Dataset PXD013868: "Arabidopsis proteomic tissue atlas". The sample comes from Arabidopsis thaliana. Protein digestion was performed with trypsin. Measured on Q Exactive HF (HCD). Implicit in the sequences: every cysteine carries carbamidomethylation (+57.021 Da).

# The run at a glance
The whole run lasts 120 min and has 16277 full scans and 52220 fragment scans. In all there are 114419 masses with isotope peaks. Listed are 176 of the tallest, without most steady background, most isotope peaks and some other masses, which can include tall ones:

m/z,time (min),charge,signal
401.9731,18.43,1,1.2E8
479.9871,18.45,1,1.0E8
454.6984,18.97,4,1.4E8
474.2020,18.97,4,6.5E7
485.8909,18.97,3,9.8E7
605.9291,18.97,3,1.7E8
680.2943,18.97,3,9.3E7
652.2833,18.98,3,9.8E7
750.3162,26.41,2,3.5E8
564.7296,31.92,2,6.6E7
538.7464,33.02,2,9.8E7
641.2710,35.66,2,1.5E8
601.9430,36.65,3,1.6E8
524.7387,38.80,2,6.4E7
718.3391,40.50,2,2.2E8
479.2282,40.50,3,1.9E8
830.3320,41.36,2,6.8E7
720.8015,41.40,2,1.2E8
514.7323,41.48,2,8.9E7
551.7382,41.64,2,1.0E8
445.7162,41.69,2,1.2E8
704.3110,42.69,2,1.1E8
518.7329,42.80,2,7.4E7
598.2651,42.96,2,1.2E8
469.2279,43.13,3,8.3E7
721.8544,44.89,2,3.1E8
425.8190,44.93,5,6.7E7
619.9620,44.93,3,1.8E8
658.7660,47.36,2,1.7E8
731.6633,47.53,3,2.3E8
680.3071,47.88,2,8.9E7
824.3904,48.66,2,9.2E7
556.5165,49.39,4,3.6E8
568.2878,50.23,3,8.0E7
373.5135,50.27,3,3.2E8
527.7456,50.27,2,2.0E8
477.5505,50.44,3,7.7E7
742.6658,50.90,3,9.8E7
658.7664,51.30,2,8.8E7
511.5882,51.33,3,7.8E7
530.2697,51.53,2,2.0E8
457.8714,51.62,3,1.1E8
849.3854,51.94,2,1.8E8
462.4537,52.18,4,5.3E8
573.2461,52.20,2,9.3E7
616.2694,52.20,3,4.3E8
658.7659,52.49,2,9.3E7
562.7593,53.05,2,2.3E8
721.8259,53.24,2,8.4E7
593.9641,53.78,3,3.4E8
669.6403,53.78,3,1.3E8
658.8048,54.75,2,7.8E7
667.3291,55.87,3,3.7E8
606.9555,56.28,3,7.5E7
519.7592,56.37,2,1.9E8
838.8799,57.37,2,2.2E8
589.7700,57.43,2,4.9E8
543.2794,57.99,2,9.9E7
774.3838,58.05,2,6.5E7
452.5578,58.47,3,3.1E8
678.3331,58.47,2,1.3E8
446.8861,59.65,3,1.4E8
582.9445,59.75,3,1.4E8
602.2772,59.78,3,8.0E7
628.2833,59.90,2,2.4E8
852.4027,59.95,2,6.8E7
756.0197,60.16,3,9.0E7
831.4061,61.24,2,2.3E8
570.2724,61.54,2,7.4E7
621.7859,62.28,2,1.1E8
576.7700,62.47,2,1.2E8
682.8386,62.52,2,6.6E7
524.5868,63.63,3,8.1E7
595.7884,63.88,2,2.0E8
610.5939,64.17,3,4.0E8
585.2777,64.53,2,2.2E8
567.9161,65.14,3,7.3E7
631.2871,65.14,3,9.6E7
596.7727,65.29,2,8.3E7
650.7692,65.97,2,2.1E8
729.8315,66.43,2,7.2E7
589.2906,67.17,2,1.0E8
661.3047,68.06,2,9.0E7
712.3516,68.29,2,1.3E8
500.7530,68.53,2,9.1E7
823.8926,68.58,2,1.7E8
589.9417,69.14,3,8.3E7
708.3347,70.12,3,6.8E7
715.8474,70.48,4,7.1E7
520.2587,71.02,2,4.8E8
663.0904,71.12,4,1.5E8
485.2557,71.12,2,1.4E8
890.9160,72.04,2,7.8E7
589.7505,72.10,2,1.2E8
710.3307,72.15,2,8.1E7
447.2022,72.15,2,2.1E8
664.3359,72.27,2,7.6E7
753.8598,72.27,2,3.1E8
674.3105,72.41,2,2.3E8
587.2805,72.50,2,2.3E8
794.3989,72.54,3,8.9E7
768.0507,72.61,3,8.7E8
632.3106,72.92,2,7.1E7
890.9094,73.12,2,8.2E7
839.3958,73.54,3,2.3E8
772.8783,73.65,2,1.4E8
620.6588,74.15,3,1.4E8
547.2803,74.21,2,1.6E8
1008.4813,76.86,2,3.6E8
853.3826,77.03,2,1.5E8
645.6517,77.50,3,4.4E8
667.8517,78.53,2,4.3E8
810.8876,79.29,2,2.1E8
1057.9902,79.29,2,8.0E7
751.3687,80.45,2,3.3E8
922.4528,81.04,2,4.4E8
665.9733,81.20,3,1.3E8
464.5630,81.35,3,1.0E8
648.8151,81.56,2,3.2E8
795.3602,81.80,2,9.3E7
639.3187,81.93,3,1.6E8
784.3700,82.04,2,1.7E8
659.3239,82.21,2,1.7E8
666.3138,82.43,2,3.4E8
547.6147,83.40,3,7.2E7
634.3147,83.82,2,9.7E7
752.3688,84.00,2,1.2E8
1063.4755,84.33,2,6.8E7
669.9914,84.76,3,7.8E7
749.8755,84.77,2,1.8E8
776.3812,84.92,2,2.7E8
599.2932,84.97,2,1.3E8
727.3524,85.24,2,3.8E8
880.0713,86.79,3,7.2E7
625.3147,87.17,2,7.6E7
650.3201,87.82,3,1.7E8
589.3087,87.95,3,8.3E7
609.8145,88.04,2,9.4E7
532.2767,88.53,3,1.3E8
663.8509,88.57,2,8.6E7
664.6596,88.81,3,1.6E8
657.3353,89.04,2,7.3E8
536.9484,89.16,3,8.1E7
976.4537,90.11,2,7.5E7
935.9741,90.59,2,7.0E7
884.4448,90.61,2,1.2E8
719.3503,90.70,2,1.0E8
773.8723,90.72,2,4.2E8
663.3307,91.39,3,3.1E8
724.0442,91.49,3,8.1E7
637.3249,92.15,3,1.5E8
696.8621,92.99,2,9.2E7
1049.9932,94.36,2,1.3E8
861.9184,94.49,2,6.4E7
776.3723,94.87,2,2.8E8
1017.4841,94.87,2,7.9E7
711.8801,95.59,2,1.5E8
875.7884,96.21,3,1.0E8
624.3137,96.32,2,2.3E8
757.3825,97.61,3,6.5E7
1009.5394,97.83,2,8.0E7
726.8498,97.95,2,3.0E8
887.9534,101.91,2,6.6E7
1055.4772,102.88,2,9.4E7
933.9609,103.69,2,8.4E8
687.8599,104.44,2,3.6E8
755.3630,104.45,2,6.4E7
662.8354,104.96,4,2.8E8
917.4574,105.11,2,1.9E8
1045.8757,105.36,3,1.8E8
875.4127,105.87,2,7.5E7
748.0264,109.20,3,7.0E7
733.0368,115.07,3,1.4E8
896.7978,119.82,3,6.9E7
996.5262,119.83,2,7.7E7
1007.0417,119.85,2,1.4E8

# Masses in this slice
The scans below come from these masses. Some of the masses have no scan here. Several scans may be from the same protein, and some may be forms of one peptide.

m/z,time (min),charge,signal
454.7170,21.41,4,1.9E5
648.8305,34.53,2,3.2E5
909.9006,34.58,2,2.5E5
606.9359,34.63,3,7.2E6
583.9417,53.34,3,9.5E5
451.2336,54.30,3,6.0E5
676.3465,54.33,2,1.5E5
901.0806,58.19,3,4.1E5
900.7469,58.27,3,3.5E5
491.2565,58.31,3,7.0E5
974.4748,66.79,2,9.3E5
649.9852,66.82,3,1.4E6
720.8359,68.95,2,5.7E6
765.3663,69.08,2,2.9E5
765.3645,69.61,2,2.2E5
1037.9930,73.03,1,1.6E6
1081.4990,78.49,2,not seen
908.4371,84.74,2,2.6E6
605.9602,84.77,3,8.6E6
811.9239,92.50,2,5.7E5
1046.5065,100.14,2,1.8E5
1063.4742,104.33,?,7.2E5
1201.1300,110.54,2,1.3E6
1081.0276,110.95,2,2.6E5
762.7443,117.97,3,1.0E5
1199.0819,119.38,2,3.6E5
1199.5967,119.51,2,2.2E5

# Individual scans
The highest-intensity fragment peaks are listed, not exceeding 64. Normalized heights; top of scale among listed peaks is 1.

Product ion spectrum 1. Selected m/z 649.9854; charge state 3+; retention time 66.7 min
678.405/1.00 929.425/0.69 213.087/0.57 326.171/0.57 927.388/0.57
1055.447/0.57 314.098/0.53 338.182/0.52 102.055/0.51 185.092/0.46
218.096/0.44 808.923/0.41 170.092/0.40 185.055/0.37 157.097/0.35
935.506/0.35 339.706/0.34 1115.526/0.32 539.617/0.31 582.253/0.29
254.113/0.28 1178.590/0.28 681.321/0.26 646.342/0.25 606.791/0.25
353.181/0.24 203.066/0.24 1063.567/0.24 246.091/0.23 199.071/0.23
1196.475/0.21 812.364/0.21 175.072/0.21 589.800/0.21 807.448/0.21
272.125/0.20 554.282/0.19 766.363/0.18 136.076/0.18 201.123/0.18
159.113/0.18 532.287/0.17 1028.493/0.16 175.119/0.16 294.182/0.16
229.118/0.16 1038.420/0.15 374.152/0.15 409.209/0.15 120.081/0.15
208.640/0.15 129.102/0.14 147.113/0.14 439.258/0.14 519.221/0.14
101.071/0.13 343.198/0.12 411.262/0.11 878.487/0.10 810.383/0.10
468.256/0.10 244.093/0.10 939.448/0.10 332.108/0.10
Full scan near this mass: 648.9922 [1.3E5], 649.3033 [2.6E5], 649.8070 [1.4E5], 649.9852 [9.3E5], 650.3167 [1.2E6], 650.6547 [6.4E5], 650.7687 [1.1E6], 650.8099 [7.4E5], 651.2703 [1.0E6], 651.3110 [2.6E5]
Candidates, best first:
  DSEPDIIDGAGAEPGHVIR (99%)
Protein: Shaggy-related protein kinase kappa (ASK10, Q39019)
What each peak is: imm(E) (102.055), a2 (175.072), y1 (175.119), b2-H2O (185.055), b2 (203.066), int. DGA (244.093), b3-H2O (314.098), int. PDI (326.171), b3 (332.108), y6^2+ (339.706), int. PDII (439.258), y9^2+ (468.256), y11^2+ (532.287), y16^3+ (539.617), int. PDIID (554.282), y12^2+ (589.800), y13^2+ (646.342), y6 (678.405), y7 (807.448), y16^2+ (808.923), y8 (878.487), y9 (935.506), y11 (1063.567), y12 (1178.590)
Looks chimeric with: NMQDMVEDYR, 2+, precursor 650.77. Ions: b2 (246.091), y2 (338.182), b3 (374.152), y4 (582.253), y5 (681.321), y6 (812.364), y7 (927.388), y8 (1055.447)

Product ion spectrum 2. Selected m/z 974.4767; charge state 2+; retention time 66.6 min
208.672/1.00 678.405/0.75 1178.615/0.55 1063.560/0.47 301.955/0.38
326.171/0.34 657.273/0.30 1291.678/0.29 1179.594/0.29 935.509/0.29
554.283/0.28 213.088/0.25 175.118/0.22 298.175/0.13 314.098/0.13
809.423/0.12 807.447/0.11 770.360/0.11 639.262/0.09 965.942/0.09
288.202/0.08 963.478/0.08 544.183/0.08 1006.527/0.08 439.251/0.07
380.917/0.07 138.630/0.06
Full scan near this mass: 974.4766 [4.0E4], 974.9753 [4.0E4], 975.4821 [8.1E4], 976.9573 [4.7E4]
Same neutral mass as scan 1, in a different charge state and at about the same time. The peaks in common include that scan's y1, y6, y7, y9 and y11.
Candidates, best first:
  DSEPDIIDGAGAEPGHVIR (99%)
Protein: Shaggy-related protein kinase kappa (ASK10, Q39019)
What each peak is: y1 (175.118), int. PD (213.088), y2 (288.202), b3-H2O (314.098), int. PDI (326.171), b5 (544.183), int. PDIID (554.283), b6-H2O (639.262), b6 (657.273), y6 (678.405), b7 (770.360), y7 (807.447), y9 (935.509), y10 (1006.527), y11 (1063.560), y13 (1291.678)

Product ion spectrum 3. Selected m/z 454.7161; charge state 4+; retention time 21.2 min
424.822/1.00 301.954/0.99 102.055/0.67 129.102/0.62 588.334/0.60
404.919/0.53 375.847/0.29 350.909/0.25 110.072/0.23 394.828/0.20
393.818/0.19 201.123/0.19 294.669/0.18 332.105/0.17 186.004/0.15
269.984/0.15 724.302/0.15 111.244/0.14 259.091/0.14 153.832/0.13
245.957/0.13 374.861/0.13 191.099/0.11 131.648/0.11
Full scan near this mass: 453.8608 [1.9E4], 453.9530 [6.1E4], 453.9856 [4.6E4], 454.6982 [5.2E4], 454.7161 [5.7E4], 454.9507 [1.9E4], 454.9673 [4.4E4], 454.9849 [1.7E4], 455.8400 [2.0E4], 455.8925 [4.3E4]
Candidates, best first: none found

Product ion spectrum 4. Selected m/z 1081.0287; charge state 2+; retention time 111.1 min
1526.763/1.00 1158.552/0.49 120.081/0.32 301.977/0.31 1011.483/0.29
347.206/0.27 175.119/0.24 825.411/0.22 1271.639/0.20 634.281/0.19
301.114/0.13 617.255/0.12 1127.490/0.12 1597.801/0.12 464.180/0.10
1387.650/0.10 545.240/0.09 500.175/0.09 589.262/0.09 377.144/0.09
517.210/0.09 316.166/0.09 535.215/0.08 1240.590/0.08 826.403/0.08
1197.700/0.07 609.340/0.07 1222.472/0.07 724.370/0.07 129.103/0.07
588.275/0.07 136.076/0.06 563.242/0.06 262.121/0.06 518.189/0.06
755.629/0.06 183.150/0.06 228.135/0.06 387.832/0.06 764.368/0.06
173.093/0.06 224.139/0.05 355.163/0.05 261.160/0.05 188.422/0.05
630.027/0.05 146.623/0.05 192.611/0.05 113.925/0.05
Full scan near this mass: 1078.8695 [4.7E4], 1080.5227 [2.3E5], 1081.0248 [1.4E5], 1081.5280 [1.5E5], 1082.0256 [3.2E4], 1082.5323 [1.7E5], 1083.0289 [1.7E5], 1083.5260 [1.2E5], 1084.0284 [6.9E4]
Candidates, best first:
  VSFNDAPSAIFWTDYVATR as its M+1 isotope (99%)
Protein: Mitogen-activated protein kinase 9 (MPK9, Q9LV37)
What each peak is: imm(F) (120.081), imm(Y) (136.076), int. AT (173.093), y1 (175.119), int. IF (261.160), int. FN (262.121), int. NDA (301.114), b3-H2O (316.166), y3 (347.206), int. FND (377.144), int. SFND (464.180), b5-H2O (545.240), b5 (563.242), y5 (609.340), b6-NH3 (617.255), b6 (634.281), y6 (724.370), y7 (825.411), y8 (1011.483), y9 (1158.552), y10 (1271.639), y13 (1526.763), y14 (1597.801)

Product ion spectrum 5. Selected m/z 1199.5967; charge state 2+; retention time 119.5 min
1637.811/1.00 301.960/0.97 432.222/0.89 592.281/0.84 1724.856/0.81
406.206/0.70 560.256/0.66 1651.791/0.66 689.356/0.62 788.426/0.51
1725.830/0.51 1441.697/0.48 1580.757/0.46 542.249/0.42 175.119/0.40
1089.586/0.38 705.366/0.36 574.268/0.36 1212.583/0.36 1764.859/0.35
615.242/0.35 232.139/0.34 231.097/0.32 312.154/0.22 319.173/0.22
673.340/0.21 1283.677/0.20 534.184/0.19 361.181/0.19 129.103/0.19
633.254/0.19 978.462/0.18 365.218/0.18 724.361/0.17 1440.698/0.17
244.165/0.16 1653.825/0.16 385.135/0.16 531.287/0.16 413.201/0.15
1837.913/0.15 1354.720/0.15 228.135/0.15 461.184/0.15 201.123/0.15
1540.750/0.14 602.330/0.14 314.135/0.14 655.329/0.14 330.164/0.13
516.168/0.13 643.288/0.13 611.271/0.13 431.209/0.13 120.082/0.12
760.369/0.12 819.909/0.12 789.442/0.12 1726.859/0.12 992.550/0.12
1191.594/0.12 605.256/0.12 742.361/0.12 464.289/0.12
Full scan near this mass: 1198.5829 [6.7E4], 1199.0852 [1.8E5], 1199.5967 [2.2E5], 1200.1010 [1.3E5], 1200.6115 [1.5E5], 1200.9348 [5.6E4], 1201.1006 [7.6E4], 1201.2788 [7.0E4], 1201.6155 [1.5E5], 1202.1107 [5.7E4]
Candidates, best first:
  VTETEISPVTQFSSWIWSGSR as its M+1 isotope (99%)
Protein: EamA domain-containing protein (AXX17_At2g04810, A0A178VSF6)
What each peak is: imm(F) (120.082), y1 (175.119), b2 (201.123), int. TE (231.097), b3-H2O (312.154), y3 (319.173), b3 (330.164), y4 (406.206), b4-H2O (413.201), b4 (431.209), int. TETE (461.184), b5-H2O (542.249), b5 (560.256), y5-H2O (574.268), y5 (592.281), b6-H2O (655.329), b6 (673.340), y6 (705.366), b7-H2O (742.361), b7 (760.369), y8 (978.462), y10 (1212.583), y12 (1441.697), y13 (1540.750), y14 (1637.811), y15 (1724.856), y16 (1837.913)

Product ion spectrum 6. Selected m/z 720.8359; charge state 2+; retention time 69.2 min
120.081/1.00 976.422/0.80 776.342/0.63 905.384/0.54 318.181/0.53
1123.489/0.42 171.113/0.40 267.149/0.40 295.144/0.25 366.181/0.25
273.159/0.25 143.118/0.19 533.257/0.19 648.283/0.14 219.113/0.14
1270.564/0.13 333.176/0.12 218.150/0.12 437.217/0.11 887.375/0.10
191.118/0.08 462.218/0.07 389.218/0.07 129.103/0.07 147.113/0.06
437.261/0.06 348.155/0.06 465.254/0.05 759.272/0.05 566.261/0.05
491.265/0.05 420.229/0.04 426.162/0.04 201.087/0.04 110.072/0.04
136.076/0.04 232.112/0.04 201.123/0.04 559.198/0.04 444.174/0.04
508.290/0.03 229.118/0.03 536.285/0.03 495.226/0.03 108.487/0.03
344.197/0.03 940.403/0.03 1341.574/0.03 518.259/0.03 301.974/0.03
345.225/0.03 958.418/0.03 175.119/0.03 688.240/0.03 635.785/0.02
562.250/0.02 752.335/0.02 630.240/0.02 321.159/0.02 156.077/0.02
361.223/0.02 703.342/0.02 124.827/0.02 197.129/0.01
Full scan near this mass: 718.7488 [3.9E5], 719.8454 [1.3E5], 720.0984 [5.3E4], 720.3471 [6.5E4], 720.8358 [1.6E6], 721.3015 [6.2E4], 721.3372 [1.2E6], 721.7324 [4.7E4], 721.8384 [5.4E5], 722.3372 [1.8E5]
Candidates, best first:
  VAFFAEGADAEDAK (99%)
Protein: Large ribosomal subunit protein uL1c (AN1_LOCUS10774, A0A654F199)
What each peak is: imm(F) (120.081), y1-H2O (129.103), a2 (143.118), y1 (147.113), b2 (171.113), int. AF-CO (191.118), int. AE (201.087), y2-NH3 (201.123), y2 (218.150), int. AF (219.113), int. FF-CO (267.149), int. FF (295.144), b3 (318.181), y3 (333.176), int. FAE (348.155), int. AFF (366.181), int. AFFA (437.217), y4 (462.218), b4 (465.254), int. FFAE (495.226), a5 (508.290), y5 (533.257), b5 (536.285), y11^2+ (562.250), y12^2+ (635.785), y6 (648.283), y8 (776.342), y9-H2O (887.375), y9 (905.384), y10-H2O (958.418), y10 (976.422), y11 (1123.489), y12 (1270.564)

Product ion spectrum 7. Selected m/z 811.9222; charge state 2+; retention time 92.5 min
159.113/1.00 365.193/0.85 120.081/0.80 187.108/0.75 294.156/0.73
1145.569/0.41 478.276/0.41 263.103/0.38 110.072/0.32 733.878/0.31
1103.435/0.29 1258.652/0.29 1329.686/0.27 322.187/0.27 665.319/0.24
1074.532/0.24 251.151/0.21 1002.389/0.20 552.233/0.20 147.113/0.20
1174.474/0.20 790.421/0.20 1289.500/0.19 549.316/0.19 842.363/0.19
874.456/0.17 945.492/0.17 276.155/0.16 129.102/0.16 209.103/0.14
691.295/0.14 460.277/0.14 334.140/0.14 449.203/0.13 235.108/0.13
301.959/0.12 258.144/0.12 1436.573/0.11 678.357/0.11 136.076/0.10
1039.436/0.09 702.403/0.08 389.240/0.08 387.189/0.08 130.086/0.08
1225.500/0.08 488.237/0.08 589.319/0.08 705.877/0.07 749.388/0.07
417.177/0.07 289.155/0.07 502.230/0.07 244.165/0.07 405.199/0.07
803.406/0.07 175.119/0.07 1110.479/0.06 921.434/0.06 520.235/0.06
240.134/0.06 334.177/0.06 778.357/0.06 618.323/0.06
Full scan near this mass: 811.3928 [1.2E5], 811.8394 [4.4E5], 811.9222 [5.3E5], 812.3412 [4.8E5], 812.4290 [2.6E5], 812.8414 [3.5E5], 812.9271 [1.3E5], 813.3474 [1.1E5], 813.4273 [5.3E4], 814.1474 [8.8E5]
Candidates, best first:
  (carb)-IHALAEAGDIEALEK (90%)
Protein: G-patch domain-containing protein (Q9FNN4)
What each peak is: imm(H) (110.072), a1 (129.102), y1-NH3 (130.086), y1 (147.113), int. HA (209.103), y2-H2O (258.144), y2 (276.155), b2 (294.156), int. HAL (322.187), b3 (365.193), y3 (389.240), y4 (460.277), b4 (478.276), b5 (549.316), y5 (589.319), b6 (678.357), y6 (702.403), y14^2+ (733.878), b7 (749.388), precursor-NH3^2+ (803.406), y8 (874.456), b9 (921.434), y9 (945.492), y10 (1074.532), y11 (1145.569), y12 (1258.652), y13 (1329.686)

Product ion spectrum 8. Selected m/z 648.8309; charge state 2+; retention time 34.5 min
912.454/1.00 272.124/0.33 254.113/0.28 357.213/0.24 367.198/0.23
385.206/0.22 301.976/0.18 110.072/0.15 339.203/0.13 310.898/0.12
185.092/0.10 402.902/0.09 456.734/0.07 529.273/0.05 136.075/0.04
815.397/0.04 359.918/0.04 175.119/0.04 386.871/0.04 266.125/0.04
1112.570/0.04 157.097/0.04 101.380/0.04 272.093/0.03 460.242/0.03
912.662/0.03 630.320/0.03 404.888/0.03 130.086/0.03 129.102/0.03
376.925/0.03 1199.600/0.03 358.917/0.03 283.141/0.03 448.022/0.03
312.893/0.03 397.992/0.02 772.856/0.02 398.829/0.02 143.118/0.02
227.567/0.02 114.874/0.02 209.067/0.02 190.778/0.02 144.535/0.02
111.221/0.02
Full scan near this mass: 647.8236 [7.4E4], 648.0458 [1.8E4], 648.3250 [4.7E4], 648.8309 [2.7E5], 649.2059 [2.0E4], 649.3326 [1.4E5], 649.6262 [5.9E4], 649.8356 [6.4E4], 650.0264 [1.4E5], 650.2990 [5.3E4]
Candidates, best first:
  PSSLPGQTPQER (99%)
Protein: DnaJ homolog subfamily C GRV2 (GRV2, F4IVL6)
What each peak is: a2 (157.097), y1 (175.119), b2 (185.092), b3-H2O (254.113), b3 (272.124), int. PGQ (283.141), a4 (357.213), b4-H2O (367.198), b4 (385.206), y8^2+ (456.734), y4 (529.273), y5 (630.320), y7 (815.397), y8 (912.454), y10 (1112.570), y11 (1199.600)

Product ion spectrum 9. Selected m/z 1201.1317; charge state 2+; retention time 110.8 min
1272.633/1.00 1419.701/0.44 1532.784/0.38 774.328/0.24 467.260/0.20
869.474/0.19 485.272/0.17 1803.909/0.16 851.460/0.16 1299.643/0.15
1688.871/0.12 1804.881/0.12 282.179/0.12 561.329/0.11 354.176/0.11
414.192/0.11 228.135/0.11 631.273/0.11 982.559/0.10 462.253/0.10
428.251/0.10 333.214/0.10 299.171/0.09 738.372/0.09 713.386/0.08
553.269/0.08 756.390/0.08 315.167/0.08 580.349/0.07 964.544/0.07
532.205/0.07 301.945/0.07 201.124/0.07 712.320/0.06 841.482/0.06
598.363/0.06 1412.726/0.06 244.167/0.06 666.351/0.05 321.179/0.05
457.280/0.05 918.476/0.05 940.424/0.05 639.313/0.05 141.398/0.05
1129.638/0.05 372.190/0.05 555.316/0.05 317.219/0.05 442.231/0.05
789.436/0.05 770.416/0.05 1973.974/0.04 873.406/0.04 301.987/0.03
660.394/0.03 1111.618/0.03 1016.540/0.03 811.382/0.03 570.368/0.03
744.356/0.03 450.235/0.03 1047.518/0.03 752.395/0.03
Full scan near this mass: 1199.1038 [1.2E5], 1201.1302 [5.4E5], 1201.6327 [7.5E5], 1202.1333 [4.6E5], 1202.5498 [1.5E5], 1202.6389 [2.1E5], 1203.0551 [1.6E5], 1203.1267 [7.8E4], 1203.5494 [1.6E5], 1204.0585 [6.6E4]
Candidates, best first:
  ISVQGIDGVLFPQEEEVVESVK (99%)
Protein: Fasciclin-like arabinogalactan protein 17 (FLA17, Q66GR0)
What each peak is: b2 (201.124), int. VQ (228.135), b3-H2O (282.179), int. QGI (299.171), int. SVQ (315.167), y3 (333.214), int. SVQG (372.190), b4 (428.251), a5 (457.280), y4 (462.253), b5-H2O (467.260), b5 (485.272), y5 (561.329), b6-H2O (580.349), b6 (598.363), y6 (660.394), int. PQEEEV (712.320), b7 (713.386), b8-H2O (752.395), b8 (770.416), y7 (789.436), a9 (841.482), b9-H2O (851.460), b9 (869.474), y8 (918.476), b10-H2O (964.544), b10 (982.559), y9 (1047.518), b11-H2O (1111.618), b11 (1129.638), y11 (1272.633), y12 (1419.701), y13 (1532.784), y15 (1688.871), y16 (1803.909), y18 (1973.974)

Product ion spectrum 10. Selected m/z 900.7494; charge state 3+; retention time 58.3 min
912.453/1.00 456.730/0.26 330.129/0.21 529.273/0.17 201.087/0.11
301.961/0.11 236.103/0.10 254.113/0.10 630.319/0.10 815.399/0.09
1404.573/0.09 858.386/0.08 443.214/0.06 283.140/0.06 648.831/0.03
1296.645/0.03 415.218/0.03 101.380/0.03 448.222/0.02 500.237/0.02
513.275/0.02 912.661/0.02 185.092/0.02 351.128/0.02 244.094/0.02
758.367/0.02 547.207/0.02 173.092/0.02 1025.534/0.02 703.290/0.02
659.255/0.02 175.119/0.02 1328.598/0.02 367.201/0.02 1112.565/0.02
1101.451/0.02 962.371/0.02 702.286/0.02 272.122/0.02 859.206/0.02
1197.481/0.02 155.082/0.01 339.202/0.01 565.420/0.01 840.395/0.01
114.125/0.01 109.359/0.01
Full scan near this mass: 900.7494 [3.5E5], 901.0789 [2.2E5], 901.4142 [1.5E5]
Relative to scan 8, the neutral mass is about 1403.58 Da heavier. The peaks in common include that scan's y1, y4, y5, y7, y8, y8^2+ and y10.
Candidates, best first:
  AEEIGSDGVNESTDPSSLPGQTPQER (99%)
Protein: DnaJ homolog subfamily C GRV2 (GRV2, F4IVL6)
What each peak is: int. PG (155.082), a2 (173.092), y1 (175.119), int. PS (185.092), b2 (201.087), int. NE (244.094), int. DGV (272.122), int. PGQ (283.140), b3 (330.129), a4 (415.218), b4 (443.214), y8-NH3^2+ (448.222), y8^2+ (456.730), b5 (500.237), y9^2+ (513.275), y4 (529.273), y5 (630.319), y12^2+ (648.831), b7 (702.286), y6 (758.367), y7 (815.399), b9 (858.386), y8 (912.453), y9 (1025.534), y10 (1112.565), y12 (1296.645), b14 (1404.573)

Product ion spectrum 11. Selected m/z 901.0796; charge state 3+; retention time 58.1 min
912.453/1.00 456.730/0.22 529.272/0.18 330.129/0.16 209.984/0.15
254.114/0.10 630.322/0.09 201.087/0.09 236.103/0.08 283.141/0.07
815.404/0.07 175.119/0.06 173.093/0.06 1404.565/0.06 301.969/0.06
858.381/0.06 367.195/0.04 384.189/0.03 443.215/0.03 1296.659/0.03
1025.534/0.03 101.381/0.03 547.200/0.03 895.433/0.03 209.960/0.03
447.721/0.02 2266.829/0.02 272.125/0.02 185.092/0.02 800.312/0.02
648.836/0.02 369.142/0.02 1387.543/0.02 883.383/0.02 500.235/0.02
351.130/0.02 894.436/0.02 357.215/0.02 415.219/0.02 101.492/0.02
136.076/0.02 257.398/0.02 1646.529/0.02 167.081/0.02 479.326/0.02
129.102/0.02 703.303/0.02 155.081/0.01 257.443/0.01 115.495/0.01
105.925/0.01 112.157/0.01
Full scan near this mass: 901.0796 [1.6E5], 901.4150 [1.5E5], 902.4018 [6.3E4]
Candidates, best first:
  AEEIGSDGVNESTDPSSLPGQTPQER as its M+1 isotope (85%)
Protein: DnaJ homolog subfamily C GRV2 (GRV2, F4IVL6)
What each peak is: int. PG (155.081), int. PS-H2O (167.081), a2 (173.093), y1 (175.119), int. PS (185.092), b2 (201.087), int. DGV (272.125), int. PGQ (283.141), b3 (330.129), int. PGQT (384.189), a4 (415.219), b4 (443.215), y8-H2O^2+ (447.721), y8^2+ (456.730), b5 (500.235), y4 (529.272), y5 (630.322), y12^2+ (648.836), y7 (815.404), b9 (858.381), y8-H2O (894.436), y8-NH3 (895.433), y8 (912.453), y9 (1025.534), y12 (1296.659), b14-NH3 (1387.543), b14 (1404.565)

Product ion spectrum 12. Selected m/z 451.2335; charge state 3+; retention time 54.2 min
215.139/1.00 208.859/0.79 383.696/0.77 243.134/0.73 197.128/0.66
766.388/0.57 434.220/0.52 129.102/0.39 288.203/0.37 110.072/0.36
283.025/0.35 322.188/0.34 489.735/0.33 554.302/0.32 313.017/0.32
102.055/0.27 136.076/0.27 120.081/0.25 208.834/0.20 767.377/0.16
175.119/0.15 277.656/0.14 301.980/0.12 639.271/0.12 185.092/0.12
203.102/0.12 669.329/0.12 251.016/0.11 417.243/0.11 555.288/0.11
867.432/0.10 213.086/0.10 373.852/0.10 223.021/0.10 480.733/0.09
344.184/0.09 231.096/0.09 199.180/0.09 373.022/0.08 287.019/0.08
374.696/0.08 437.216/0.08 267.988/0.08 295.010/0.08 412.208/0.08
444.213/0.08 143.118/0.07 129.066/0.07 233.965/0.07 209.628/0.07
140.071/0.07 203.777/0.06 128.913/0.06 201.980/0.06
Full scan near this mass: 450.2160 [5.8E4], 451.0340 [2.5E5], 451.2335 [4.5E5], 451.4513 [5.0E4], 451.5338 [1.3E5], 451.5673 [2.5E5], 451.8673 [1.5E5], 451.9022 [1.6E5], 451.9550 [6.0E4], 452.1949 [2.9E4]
Candidates, best first:
  ELLETPDHEIR (99%)
Protein: Homeodomain-like superfamily protein (At4g39160, F4JVA4)
What each peak is: a1 (102.055), imm(H) (110.072), y1 (175.119), int. PD-CO (185.092), int. ET-CO (203.102), int. PD (213.086), a2 (215.139), int. ET (231.096), b2 (243.134), y4^2+ (277.656), y2 (288.203), int. LET (344.184), y6^2+ (383.696), y3 (417.243), y7^2+ (434.220), y8-H2O^2+ (489.735), y4 (554.302), y9^2+ (555.288), y5 (669.329), y6 (766.388), y7 (867.432)

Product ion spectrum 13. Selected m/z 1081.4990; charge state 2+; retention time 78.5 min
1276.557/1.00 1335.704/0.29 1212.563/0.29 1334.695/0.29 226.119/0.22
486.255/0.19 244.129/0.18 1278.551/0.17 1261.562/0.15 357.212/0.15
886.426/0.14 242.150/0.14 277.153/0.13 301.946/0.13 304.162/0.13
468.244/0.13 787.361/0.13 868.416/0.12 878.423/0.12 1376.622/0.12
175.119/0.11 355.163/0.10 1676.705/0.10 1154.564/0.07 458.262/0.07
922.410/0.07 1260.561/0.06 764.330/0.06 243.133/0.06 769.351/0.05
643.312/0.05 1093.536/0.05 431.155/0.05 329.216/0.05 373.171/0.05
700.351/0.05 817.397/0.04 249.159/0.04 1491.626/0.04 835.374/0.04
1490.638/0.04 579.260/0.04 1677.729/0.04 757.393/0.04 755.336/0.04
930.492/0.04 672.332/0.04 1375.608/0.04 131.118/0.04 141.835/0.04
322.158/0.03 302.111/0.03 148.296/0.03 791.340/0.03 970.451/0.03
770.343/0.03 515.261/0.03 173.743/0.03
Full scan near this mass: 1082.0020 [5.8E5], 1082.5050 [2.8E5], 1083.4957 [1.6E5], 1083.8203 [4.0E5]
Candidates, best first:
  GSVIEWDVPEQSAGQQEM(ox)R (99%)
Protein: DnaJ homolog subfamily C GRV2 (GRV2, F4IVL6)
What each peak is: y1 (175.119), b3-H2O (226.119), int. IE (243.133), b3 (244.129), int. WD (302.111), y2 (322.158), a4 (329.216), int. PEQ (355.163), b4 (357.212), int. EWD (431.155), a5 (458.262), b5-H2O (468.244), b5 (486.255), y4 (579.260), y5-CH4SO (643.312), b6 (672.332), y6 (764.330), b7-H2O (769.351), b7 (787.361), y7 (835.374), b8-H2O (868.416), b8 (886.426), y8 (922.410), y11-CH4SO (1212.563), y11 (1276.557), y12 (1375.608), y13 (1490.638), y14 (1676.705)

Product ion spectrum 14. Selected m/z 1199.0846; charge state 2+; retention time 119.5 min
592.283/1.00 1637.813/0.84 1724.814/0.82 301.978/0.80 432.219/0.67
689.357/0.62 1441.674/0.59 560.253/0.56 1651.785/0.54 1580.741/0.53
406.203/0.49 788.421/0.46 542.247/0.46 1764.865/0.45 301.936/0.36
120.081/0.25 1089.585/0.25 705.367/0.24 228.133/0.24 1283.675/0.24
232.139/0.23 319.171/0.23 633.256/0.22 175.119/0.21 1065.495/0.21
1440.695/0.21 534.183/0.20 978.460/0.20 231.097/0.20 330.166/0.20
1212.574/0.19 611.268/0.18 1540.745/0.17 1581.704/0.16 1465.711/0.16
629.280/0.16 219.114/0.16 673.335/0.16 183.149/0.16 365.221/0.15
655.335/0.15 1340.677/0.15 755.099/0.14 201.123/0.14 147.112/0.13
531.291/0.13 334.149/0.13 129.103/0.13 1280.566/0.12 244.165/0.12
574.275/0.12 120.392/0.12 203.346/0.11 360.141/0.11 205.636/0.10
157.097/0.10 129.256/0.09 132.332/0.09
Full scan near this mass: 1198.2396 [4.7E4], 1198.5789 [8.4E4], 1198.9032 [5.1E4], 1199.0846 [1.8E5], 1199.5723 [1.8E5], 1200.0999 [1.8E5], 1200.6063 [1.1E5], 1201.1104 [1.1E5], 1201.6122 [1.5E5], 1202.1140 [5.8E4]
Candidates, best first:
  VTETEISPVTQFSSWIWSGSR (99%)
Protein: EamA domain-containing protein (AXX17_At2g04810, A0A178VSF6)
What each peak is: imm(F) (120.081), y1 (175.119), b2 (201.123), int. TE (231.097), y3 (319.171), b3 (330.166), int. ETE (360.141), y4 (406.203), b5-H2O (542.247), b5 (560.253), y5-H2O (574.275), y5 (592.283), b6-H2O (655.335), b6 (673.335), y6 (705.367), y8 (978.460), y9 (1065.495), y10 (1212.574), y12 (1441.674), y13 (1540.745), y14 (1637.813), y15 (1724.814)

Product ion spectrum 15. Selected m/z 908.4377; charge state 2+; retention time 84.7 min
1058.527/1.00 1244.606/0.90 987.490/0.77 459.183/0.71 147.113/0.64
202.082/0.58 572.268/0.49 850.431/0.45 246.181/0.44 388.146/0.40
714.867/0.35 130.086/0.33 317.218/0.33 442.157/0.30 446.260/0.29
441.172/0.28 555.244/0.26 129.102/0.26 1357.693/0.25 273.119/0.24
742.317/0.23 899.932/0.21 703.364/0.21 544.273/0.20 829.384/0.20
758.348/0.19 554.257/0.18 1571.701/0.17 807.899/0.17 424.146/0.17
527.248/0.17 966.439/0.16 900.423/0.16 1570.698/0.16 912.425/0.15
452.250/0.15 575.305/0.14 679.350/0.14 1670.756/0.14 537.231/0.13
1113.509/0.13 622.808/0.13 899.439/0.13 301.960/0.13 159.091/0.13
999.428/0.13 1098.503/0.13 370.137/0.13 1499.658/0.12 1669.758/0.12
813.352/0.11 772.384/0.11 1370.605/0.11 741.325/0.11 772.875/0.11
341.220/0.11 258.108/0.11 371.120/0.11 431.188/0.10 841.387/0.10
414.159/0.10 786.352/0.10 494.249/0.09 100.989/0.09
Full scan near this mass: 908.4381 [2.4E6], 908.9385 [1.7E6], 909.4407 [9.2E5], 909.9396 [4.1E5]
Candidates, best first:
  SNADALWAHFQEEAVK (99%)
Protein: Varicose-related protein (VCR, Q9LTT9)
What each peak is: y1-H2O (129.102), y1-NH3 (130.086), y1 (147.113), imm(W) (159.091), b2 (202.082), y2 (246.181), int. QE (258.108), b3 (273.119), y3 (317.218), b4-H2O (370.137), b4-NH3 (371.120), b4 (388.146), a5 (431.188), b5-H2O (441.172), b5-NH3 (442.157), y4 (446.260), b5 (459.183), y8^2+ (494.249), a6 (544.273), b6-H2O (554.257), b6-NH3 (555.244), b6 (572.268), y5 (575.305), y10^2+ (622.808), y11^2+ (679.350), y6 (703.364), y12^2+ (714.867), b7-NH3 (741.325), b7 (758.348), y13^2+ (772.384), y14^2+ (807.899), b8 (829.384), y7 (850.431), precursor-H2O^2+ (899.439), precursor-NH3^2+ (899.932), b9 (966.439), y8 (987.490), y9 (1058.527), b10 (1113.509), y10 (1244.606), y11 (1357.693), b12 (1370.605), b13 (1499.658), b14 (1570.698), b14 isotope (1571.701), b15 (1669.758), b15 isotope (1670.756)

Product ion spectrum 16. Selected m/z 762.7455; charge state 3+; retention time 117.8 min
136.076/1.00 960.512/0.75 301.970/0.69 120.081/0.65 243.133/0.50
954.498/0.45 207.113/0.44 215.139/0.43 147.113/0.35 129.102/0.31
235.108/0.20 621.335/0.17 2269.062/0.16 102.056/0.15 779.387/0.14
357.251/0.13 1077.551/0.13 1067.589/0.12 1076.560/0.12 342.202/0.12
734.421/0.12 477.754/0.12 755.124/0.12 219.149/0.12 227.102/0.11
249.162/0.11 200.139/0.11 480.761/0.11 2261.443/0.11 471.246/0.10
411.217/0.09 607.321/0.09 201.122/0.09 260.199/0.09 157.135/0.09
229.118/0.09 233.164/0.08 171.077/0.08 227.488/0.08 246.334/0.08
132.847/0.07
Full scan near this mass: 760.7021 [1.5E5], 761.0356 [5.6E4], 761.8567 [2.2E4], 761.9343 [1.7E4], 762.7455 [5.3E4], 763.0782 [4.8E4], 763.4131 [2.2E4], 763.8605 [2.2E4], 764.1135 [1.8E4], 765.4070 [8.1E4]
Candidates, best first:
  EGALHVLYALASTPELAW(kyn)AAAK (35%)
Protein: DnaJ homolog subfamily C GRV2 (GRV2, F4IVL6), if the peptide is right
What each peak is: a1 (102.056), y1-H2O (129.102), imm(Y) (136.076), y1 (147.113), y2-H2O (200.139), y2-NH3 (201.122), b9^2+ (477.754), y9^2+ (480.761), b6 (607.321), y6 (621.335), y7 (734.421), b9 (954.498), y9 (960.512), b10 (1067.589)

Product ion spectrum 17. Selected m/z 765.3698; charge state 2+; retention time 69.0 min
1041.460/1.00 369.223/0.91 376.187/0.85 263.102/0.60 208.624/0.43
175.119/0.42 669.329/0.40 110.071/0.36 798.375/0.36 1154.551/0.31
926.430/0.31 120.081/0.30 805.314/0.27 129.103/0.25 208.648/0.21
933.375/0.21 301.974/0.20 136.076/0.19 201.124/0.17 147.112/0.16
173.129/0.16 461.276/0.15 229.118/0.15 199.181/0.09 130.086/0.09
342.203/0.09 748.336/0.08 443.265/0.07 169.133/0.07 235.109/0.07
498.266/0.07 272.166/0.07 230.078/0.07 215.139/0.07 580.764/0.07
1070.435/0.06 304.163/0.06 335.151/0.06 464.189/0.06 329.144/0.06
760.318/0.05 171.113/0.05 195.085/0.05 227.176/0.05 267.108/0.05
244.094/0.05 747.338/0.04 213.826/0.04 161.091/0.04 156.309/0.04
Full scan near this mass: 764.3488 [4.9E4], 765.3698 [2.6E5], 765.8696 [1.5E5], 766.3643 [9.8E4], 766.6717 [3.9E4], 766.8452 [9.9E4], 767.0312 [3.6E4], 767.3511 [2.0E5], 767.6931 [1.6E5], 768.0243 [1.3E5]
Candidates, best first:
  FDLIDQEGNEPPR (90%)
Protein: Protein argonaute 2 (AGO2, Q9SHF3)
What each peak is: imm(F) (120.081), y1 (175.119), int. LI-CO (199.181), int. DL-CO (201.124), int. LI (227.176), int. DL (229.118), a2 (235.109), int. DQ (244.094), b2 (263.102), int. DLI (342.203), y3 (369.223), b3 (376.187), y4 (498.266), y6 (669.329), y7 (798.375), y8 (926.430), y9 (1041.460), y10 (1154.551)

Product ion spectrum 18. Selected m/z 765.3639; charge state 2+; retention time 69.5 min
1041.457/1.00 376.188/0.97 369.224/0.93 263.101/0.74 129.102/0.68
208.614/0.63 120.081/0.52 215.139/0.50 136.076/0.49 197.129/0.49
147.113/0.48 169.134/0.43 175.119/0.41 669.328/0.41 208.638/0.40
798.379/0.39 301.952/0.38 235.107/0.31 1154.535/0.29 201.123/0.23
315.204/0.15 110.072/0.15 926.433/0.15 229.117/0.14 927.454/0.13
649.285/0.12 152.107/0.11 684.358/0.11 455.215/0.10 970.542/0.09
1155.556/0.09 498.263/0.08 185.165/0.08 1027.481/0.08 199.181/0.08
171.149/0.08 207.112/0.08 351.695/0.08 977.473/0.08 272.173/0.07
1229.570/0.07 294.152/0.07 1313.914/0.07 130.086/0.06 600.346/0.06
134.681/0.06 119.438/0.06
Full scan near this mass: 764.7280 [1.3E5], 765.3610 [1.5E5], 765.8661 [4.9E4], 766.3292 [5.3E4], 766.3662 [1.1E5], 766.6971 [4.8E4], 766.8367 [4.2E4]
Same precursor as scan 17. The peaks in common include scan 17's y1, y3, y4, y6, y7, y8, y9 and y10.
Candidates, best first:
  FDLIDQEGNEPPR (99%)
Protein: Protein argonaute 2 (AGO2, Q9SHF3)
What each peak is: imm(F) (120.081), y1 (175.119), int. DL-CO (201.123), int. DL (229.117), a2 (235.107), b2 (263.101), y2 (272.173), y3 (369.224), b3 (376.188), y8-NH3^2+ (455.215), y4 (498.263), y6 (669.328), y7 (798.379), y8 (926.433), y9 (1041.457), y10 (1154.535)

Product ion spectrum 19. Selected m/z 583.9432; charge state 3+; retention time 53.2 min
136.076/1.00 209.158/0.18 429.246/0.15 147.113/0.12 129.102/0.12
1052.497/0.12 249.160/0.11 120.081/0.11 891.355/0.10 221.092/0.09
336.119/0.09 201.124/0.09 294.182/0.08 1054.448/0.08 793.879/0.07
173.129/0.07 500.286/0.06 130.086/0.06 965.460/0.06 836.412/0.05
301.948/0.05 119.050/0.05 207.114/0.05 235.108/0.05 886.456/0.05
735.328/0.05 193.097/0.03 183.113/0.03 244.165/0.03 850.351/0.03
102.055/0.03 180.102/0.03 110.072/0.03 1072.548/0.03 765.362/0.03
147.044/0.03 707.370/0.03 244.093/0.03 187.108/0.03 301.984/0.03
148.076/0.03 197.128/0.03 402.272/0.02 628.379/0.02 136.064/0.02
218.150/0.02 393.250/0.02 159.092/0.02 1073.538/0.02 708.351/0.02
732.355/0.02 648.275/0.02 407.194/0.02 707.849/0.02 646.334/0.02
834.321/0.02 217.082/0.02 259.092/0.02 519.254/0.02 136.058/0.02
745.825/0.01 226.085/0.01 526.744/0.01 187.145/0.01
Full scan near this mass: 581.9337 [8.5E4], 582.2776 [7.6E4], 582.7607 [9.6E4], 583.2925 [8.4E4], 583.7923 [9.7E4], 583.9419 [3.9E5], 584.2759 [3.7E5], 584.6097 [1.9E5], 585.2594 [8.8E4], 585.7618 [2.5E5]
Candidates, best first:
  YGDVNEWEEKAPNAK (99%)
Protein: Extradiol ring-cleavage dioxygenase (LIGB, Q949R4)
What each peak is: imm(E) (102.055), y1-H2O (129.102), y1-NH3 (130.086), imm(Y) (136.076), y1 (147.113), imm(W) (159.092), a2 (193.097), y2-NH3 (201.124), y2 (218.150), b2 (221.092), int. NE-H2O (226.085), int. NE (244.093), int. EE (259.092), b3 (336.119), y4 (429.246), y5 (500.286), y6 (628.379), y12^2+ (707.849), y12^2+ isotope (708.351), y13^2+ (765.362), y14^2+ (793.879), y8 (886.456), y9 (1072.548)
Looks chimeric with: LSEEDQAVFK, 2+, precursor 583.29. Ions: y2 (294.182), y3 (393.250), y6 (707.370), y7 (836.412), y8 (965.460), y9 (1052.497)

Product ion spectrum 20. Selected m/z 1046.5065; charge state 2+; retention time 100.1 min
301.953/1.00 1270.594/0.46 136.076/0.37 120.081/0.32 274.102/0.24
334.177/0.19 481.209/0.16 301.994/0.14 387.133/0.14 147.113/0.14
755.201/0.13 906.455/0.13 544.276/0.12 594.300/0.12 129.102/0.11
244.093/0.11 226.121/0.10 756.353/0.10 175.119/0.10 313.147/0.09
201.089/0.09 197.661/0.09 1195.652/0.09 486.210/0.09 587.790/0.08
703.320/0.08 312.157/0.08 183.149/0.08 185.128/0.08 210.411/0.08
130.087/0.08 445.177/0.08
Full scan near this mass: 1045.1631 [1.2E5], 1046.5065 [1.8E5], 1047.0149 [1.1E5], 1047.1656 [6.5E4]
Candidates, best first:
  GLYM(ox)IDIGQNDIAGAFYSK (90%)
Protein: GDSL esterase/lipase At1g54790 (At1g54790, Q3ECP6)
What each peak is: imm(F) (120.081), y1-H2O (129.102), y1-NH3 (130.087), imm(Y) (136.076), y1 (147.113), b3 (334.177), b4 (481.209), y4 (544.276), b5 (594.300), y12 (1270.594)

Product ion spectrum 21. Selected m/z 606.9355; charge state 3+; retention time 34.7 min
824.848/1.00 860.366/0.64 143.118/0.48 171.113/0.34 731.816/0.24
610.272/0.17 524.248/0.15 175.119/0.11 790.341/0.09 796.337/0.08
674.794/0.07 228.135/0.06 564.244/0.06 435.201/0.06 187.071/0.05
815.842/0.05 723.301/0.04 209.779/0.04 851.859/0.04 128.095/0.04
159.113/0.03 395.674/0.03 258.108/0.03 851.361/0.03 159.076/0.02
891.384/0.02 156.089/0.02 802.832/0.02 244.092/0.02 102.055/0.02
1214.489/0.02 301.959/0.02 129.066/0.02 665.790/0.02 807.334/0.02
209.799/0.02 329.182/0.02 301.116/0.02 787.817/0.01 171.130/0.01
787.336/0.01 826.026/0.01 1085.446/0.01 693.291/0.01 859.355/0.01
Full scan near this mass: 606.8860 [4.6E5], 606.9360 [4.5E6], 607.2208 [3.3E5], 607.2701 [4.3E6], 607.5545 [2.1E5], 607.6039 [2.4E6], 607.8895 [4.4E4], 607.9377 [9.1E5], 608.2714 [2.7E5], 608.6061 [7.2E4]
Candidates, best first:
  VAGENEGDRTPEEMER (99%)
Protein: Large ribosomal subunit protein uL1c (AN1_LOCUS10774, A0A654F199)
What each peak is: imm(E) (102.055), int. AG (129.066), a2 (143.118), int. GE-CO (159.076), b2 (171.113), y1 (175.119), int. GE (187.071), b3 (228.135), int. EN (244.092), int. AGE (258.108), int. GEN (301.116), y6^2+ (395.674), y3 (435.201), y8^2+ (524.248), y4 (564.244), y10^2+ (610.272), y11-H2O^2+ (665.790), y11^2+ (674.794), y5 (693.291), y12-NH3^2+ (723.301), y12^2+ (731.816), y13-H2O^2+ (787.336), y13-NH3^2+ (787.817), y6 (790.341), y13^2+ (796.337), y14-H2O^2+ (815.842), y14^2+ (824.848), y15-H2O^2+ (851.361), y15-NH3^2+ (851.859), y15^2+ (860.366), y7 (891.384)

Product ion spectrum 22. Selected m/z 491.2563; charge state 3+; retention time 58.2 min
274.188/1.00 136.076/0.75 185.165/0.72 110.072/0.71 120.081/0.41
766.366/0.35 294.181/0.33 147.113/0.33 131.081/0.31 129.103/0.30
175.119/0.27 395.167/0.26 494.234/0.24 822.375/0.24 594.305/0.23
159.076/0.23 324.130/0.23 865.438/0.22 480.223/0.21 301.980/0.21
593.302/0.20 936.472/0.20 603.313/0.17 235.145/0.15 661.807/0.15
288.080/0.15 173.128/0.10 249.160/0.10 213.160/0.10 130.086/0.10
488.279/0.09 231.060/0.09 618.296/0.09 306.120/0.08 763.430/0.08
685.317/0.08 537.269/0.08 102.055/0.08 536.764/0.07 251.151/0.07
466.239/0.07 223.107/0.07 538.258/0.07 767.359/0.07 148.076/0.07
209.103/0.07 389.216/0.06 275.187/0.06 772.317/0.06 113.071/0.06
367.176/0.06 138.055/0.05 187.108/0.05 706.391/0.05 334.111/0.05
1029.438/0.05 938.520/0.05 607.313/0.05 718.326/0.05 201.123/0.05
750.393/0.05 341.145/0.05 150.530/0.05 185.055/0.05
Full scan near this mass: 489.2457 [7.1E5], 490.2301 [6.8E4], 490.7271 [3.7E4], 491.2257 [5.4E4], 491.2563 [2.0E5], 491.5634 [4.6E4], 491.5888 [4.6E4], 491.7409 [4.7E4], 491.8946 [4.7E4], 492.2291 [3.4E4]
Candidates, best first:
  LVGEHAVYDVDVR (99%)
Protein: Varicose-related protein (VCR, Q9LTT9)
What each peak is: imm(E) (102.055), imm(H) (110.072), imm(Y) (136.076), y1 (175.119), a2 (185.165), int. HA (209.103), b2 (213.160), y2 (274.188), int. GEH-H2O (306.120), int. GEH (324.130), y3 (389.216), int. GEHA (395.167), y4 (488.279), y9^2+ (537.269), y5 (603.313), b6 (607.313), b7 (706.391), y6 (766.366), y7 (865.438), y8 (936.472)

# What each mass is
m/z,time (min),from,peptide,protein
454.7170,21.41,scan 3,not assigned,-
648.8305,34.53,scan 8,PSSLPGQTPQER,GRV2
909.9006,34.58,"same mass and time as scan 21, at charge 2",VAGENEGDRTPEEMER,Large ribosomal subunit protein uL1c (A0A654F199)
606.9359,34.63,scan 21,VAGENEGDRTPEEMER,Large ribosomal subunit protein uL1c (A0A654F199)
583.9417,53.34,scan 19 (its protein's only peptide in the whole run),YGDVNEWEEKAPNAK,LIGB (rests on one peptide)
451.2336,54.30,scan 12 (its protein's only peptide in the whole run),ELLETPDHEIR,Homeodomain-like superfamily protein (F4JVA4) (rests on one peptide)
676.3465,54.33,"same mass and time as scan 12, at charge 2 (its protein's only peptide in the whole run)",ELLETPDHEIR,Homeodomain-like superfamily protein (F4JVA4) (rests on one peptide)
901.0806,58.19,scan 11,AEEIGSDGVNESTDPSSLPGQTPQER as its M+1 isotope,GRV2
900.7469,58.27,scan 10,AEEIGSDGVNESTDPSSLPGQTPQER,GRV2
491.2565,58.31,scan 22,LVGEHAVYDVDVR,VCR
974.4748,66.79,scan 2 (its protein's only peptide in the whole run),DSEPDIIDGAGAEPGHVIR,ASK10 (rests on one peptide)
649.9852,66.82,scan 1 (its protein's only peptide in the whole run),DSEPDIIDGAGAEPGHVIR,ASK10 (rests on one peptide)
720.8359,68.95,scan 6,VAFFAEGADAEDAK,Large ribosomal subunit protein uL1c (A0A654F199)
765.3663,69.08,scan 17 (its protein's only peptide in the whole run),FDLIDQEGNEPPR,AGO2 (rests on one peptide)
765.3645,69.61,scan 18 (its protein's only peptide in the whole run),FDLIDQEGNEPPR,AGO2 (rests on one peptide)
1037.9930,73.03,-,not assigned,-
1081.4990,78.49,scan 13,GSVIEWDVPEQSAGQQEM(ox)R,GRV2
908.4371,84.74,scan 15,SNADALWAHFQEEAVK,VCR
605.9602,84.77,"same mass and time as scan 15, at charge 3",SNADALWAHFQEEAVK,VCR
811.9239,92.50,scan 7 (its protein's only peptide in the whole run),(carb)-IHALAEAGDIEALEK,G-patch domain-containing protein (Q9FNN4) (rests on one peptide)
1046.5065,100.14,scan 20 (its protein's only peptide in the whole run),GLYM(ox)IDIGQNDIAGAFYSK,At1g54790 (rests on one peptide)
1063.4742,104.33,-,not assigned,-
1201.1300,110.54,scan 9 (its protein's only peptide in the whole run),ISVQGIDGVLFPQEEEVVESVK,FLA17 (rests on one peptide)
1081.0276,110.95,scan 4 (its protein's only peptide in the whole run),VSFNDAPSAIFWTDYVATR as its M+1 isotope,MPK9 (rests on one peptide)
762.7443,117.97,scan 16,EGALHVLYALASTPELAW(kyn)AAAK (only a guess),"GRV2, if the peptide is right"
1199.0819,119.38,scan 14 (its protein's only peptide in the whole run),VTETEISPVTQFSSWIWSGSR,EamA domain-containing protein (A0A178VSF6) (rests on one peptide)
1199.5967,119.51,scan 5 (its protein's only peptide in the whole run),VTETEISPVTQFSSWIWSGSR as its M+1 isotope,EamA domain-containing protein (A0A178VSF6) (rests on one peptide)

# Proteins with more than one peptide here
- Scans 6 and 21: 2 peptides of Large ribosomal subunit protein uL1c (AN1_LOCUS10774, A0A654F199). These scans cover residues 129-144 and 244-257 of its 417 residues.
- Scans 8, 10, 11 and 13: 3 peptides of DnaJ homolog subfamily C GRV2 (GRV2, F4IVL6). These scans cover residues 2222-2240 and 2344-2369 of its 2554 residues. Scan 16 may belong here too.
- Scans 15 and 22: 2 peptides of Varicose-related protein (VCR, Q9LTT9). These scans cover residues 147-159 and 973-988 of its 1340 residues.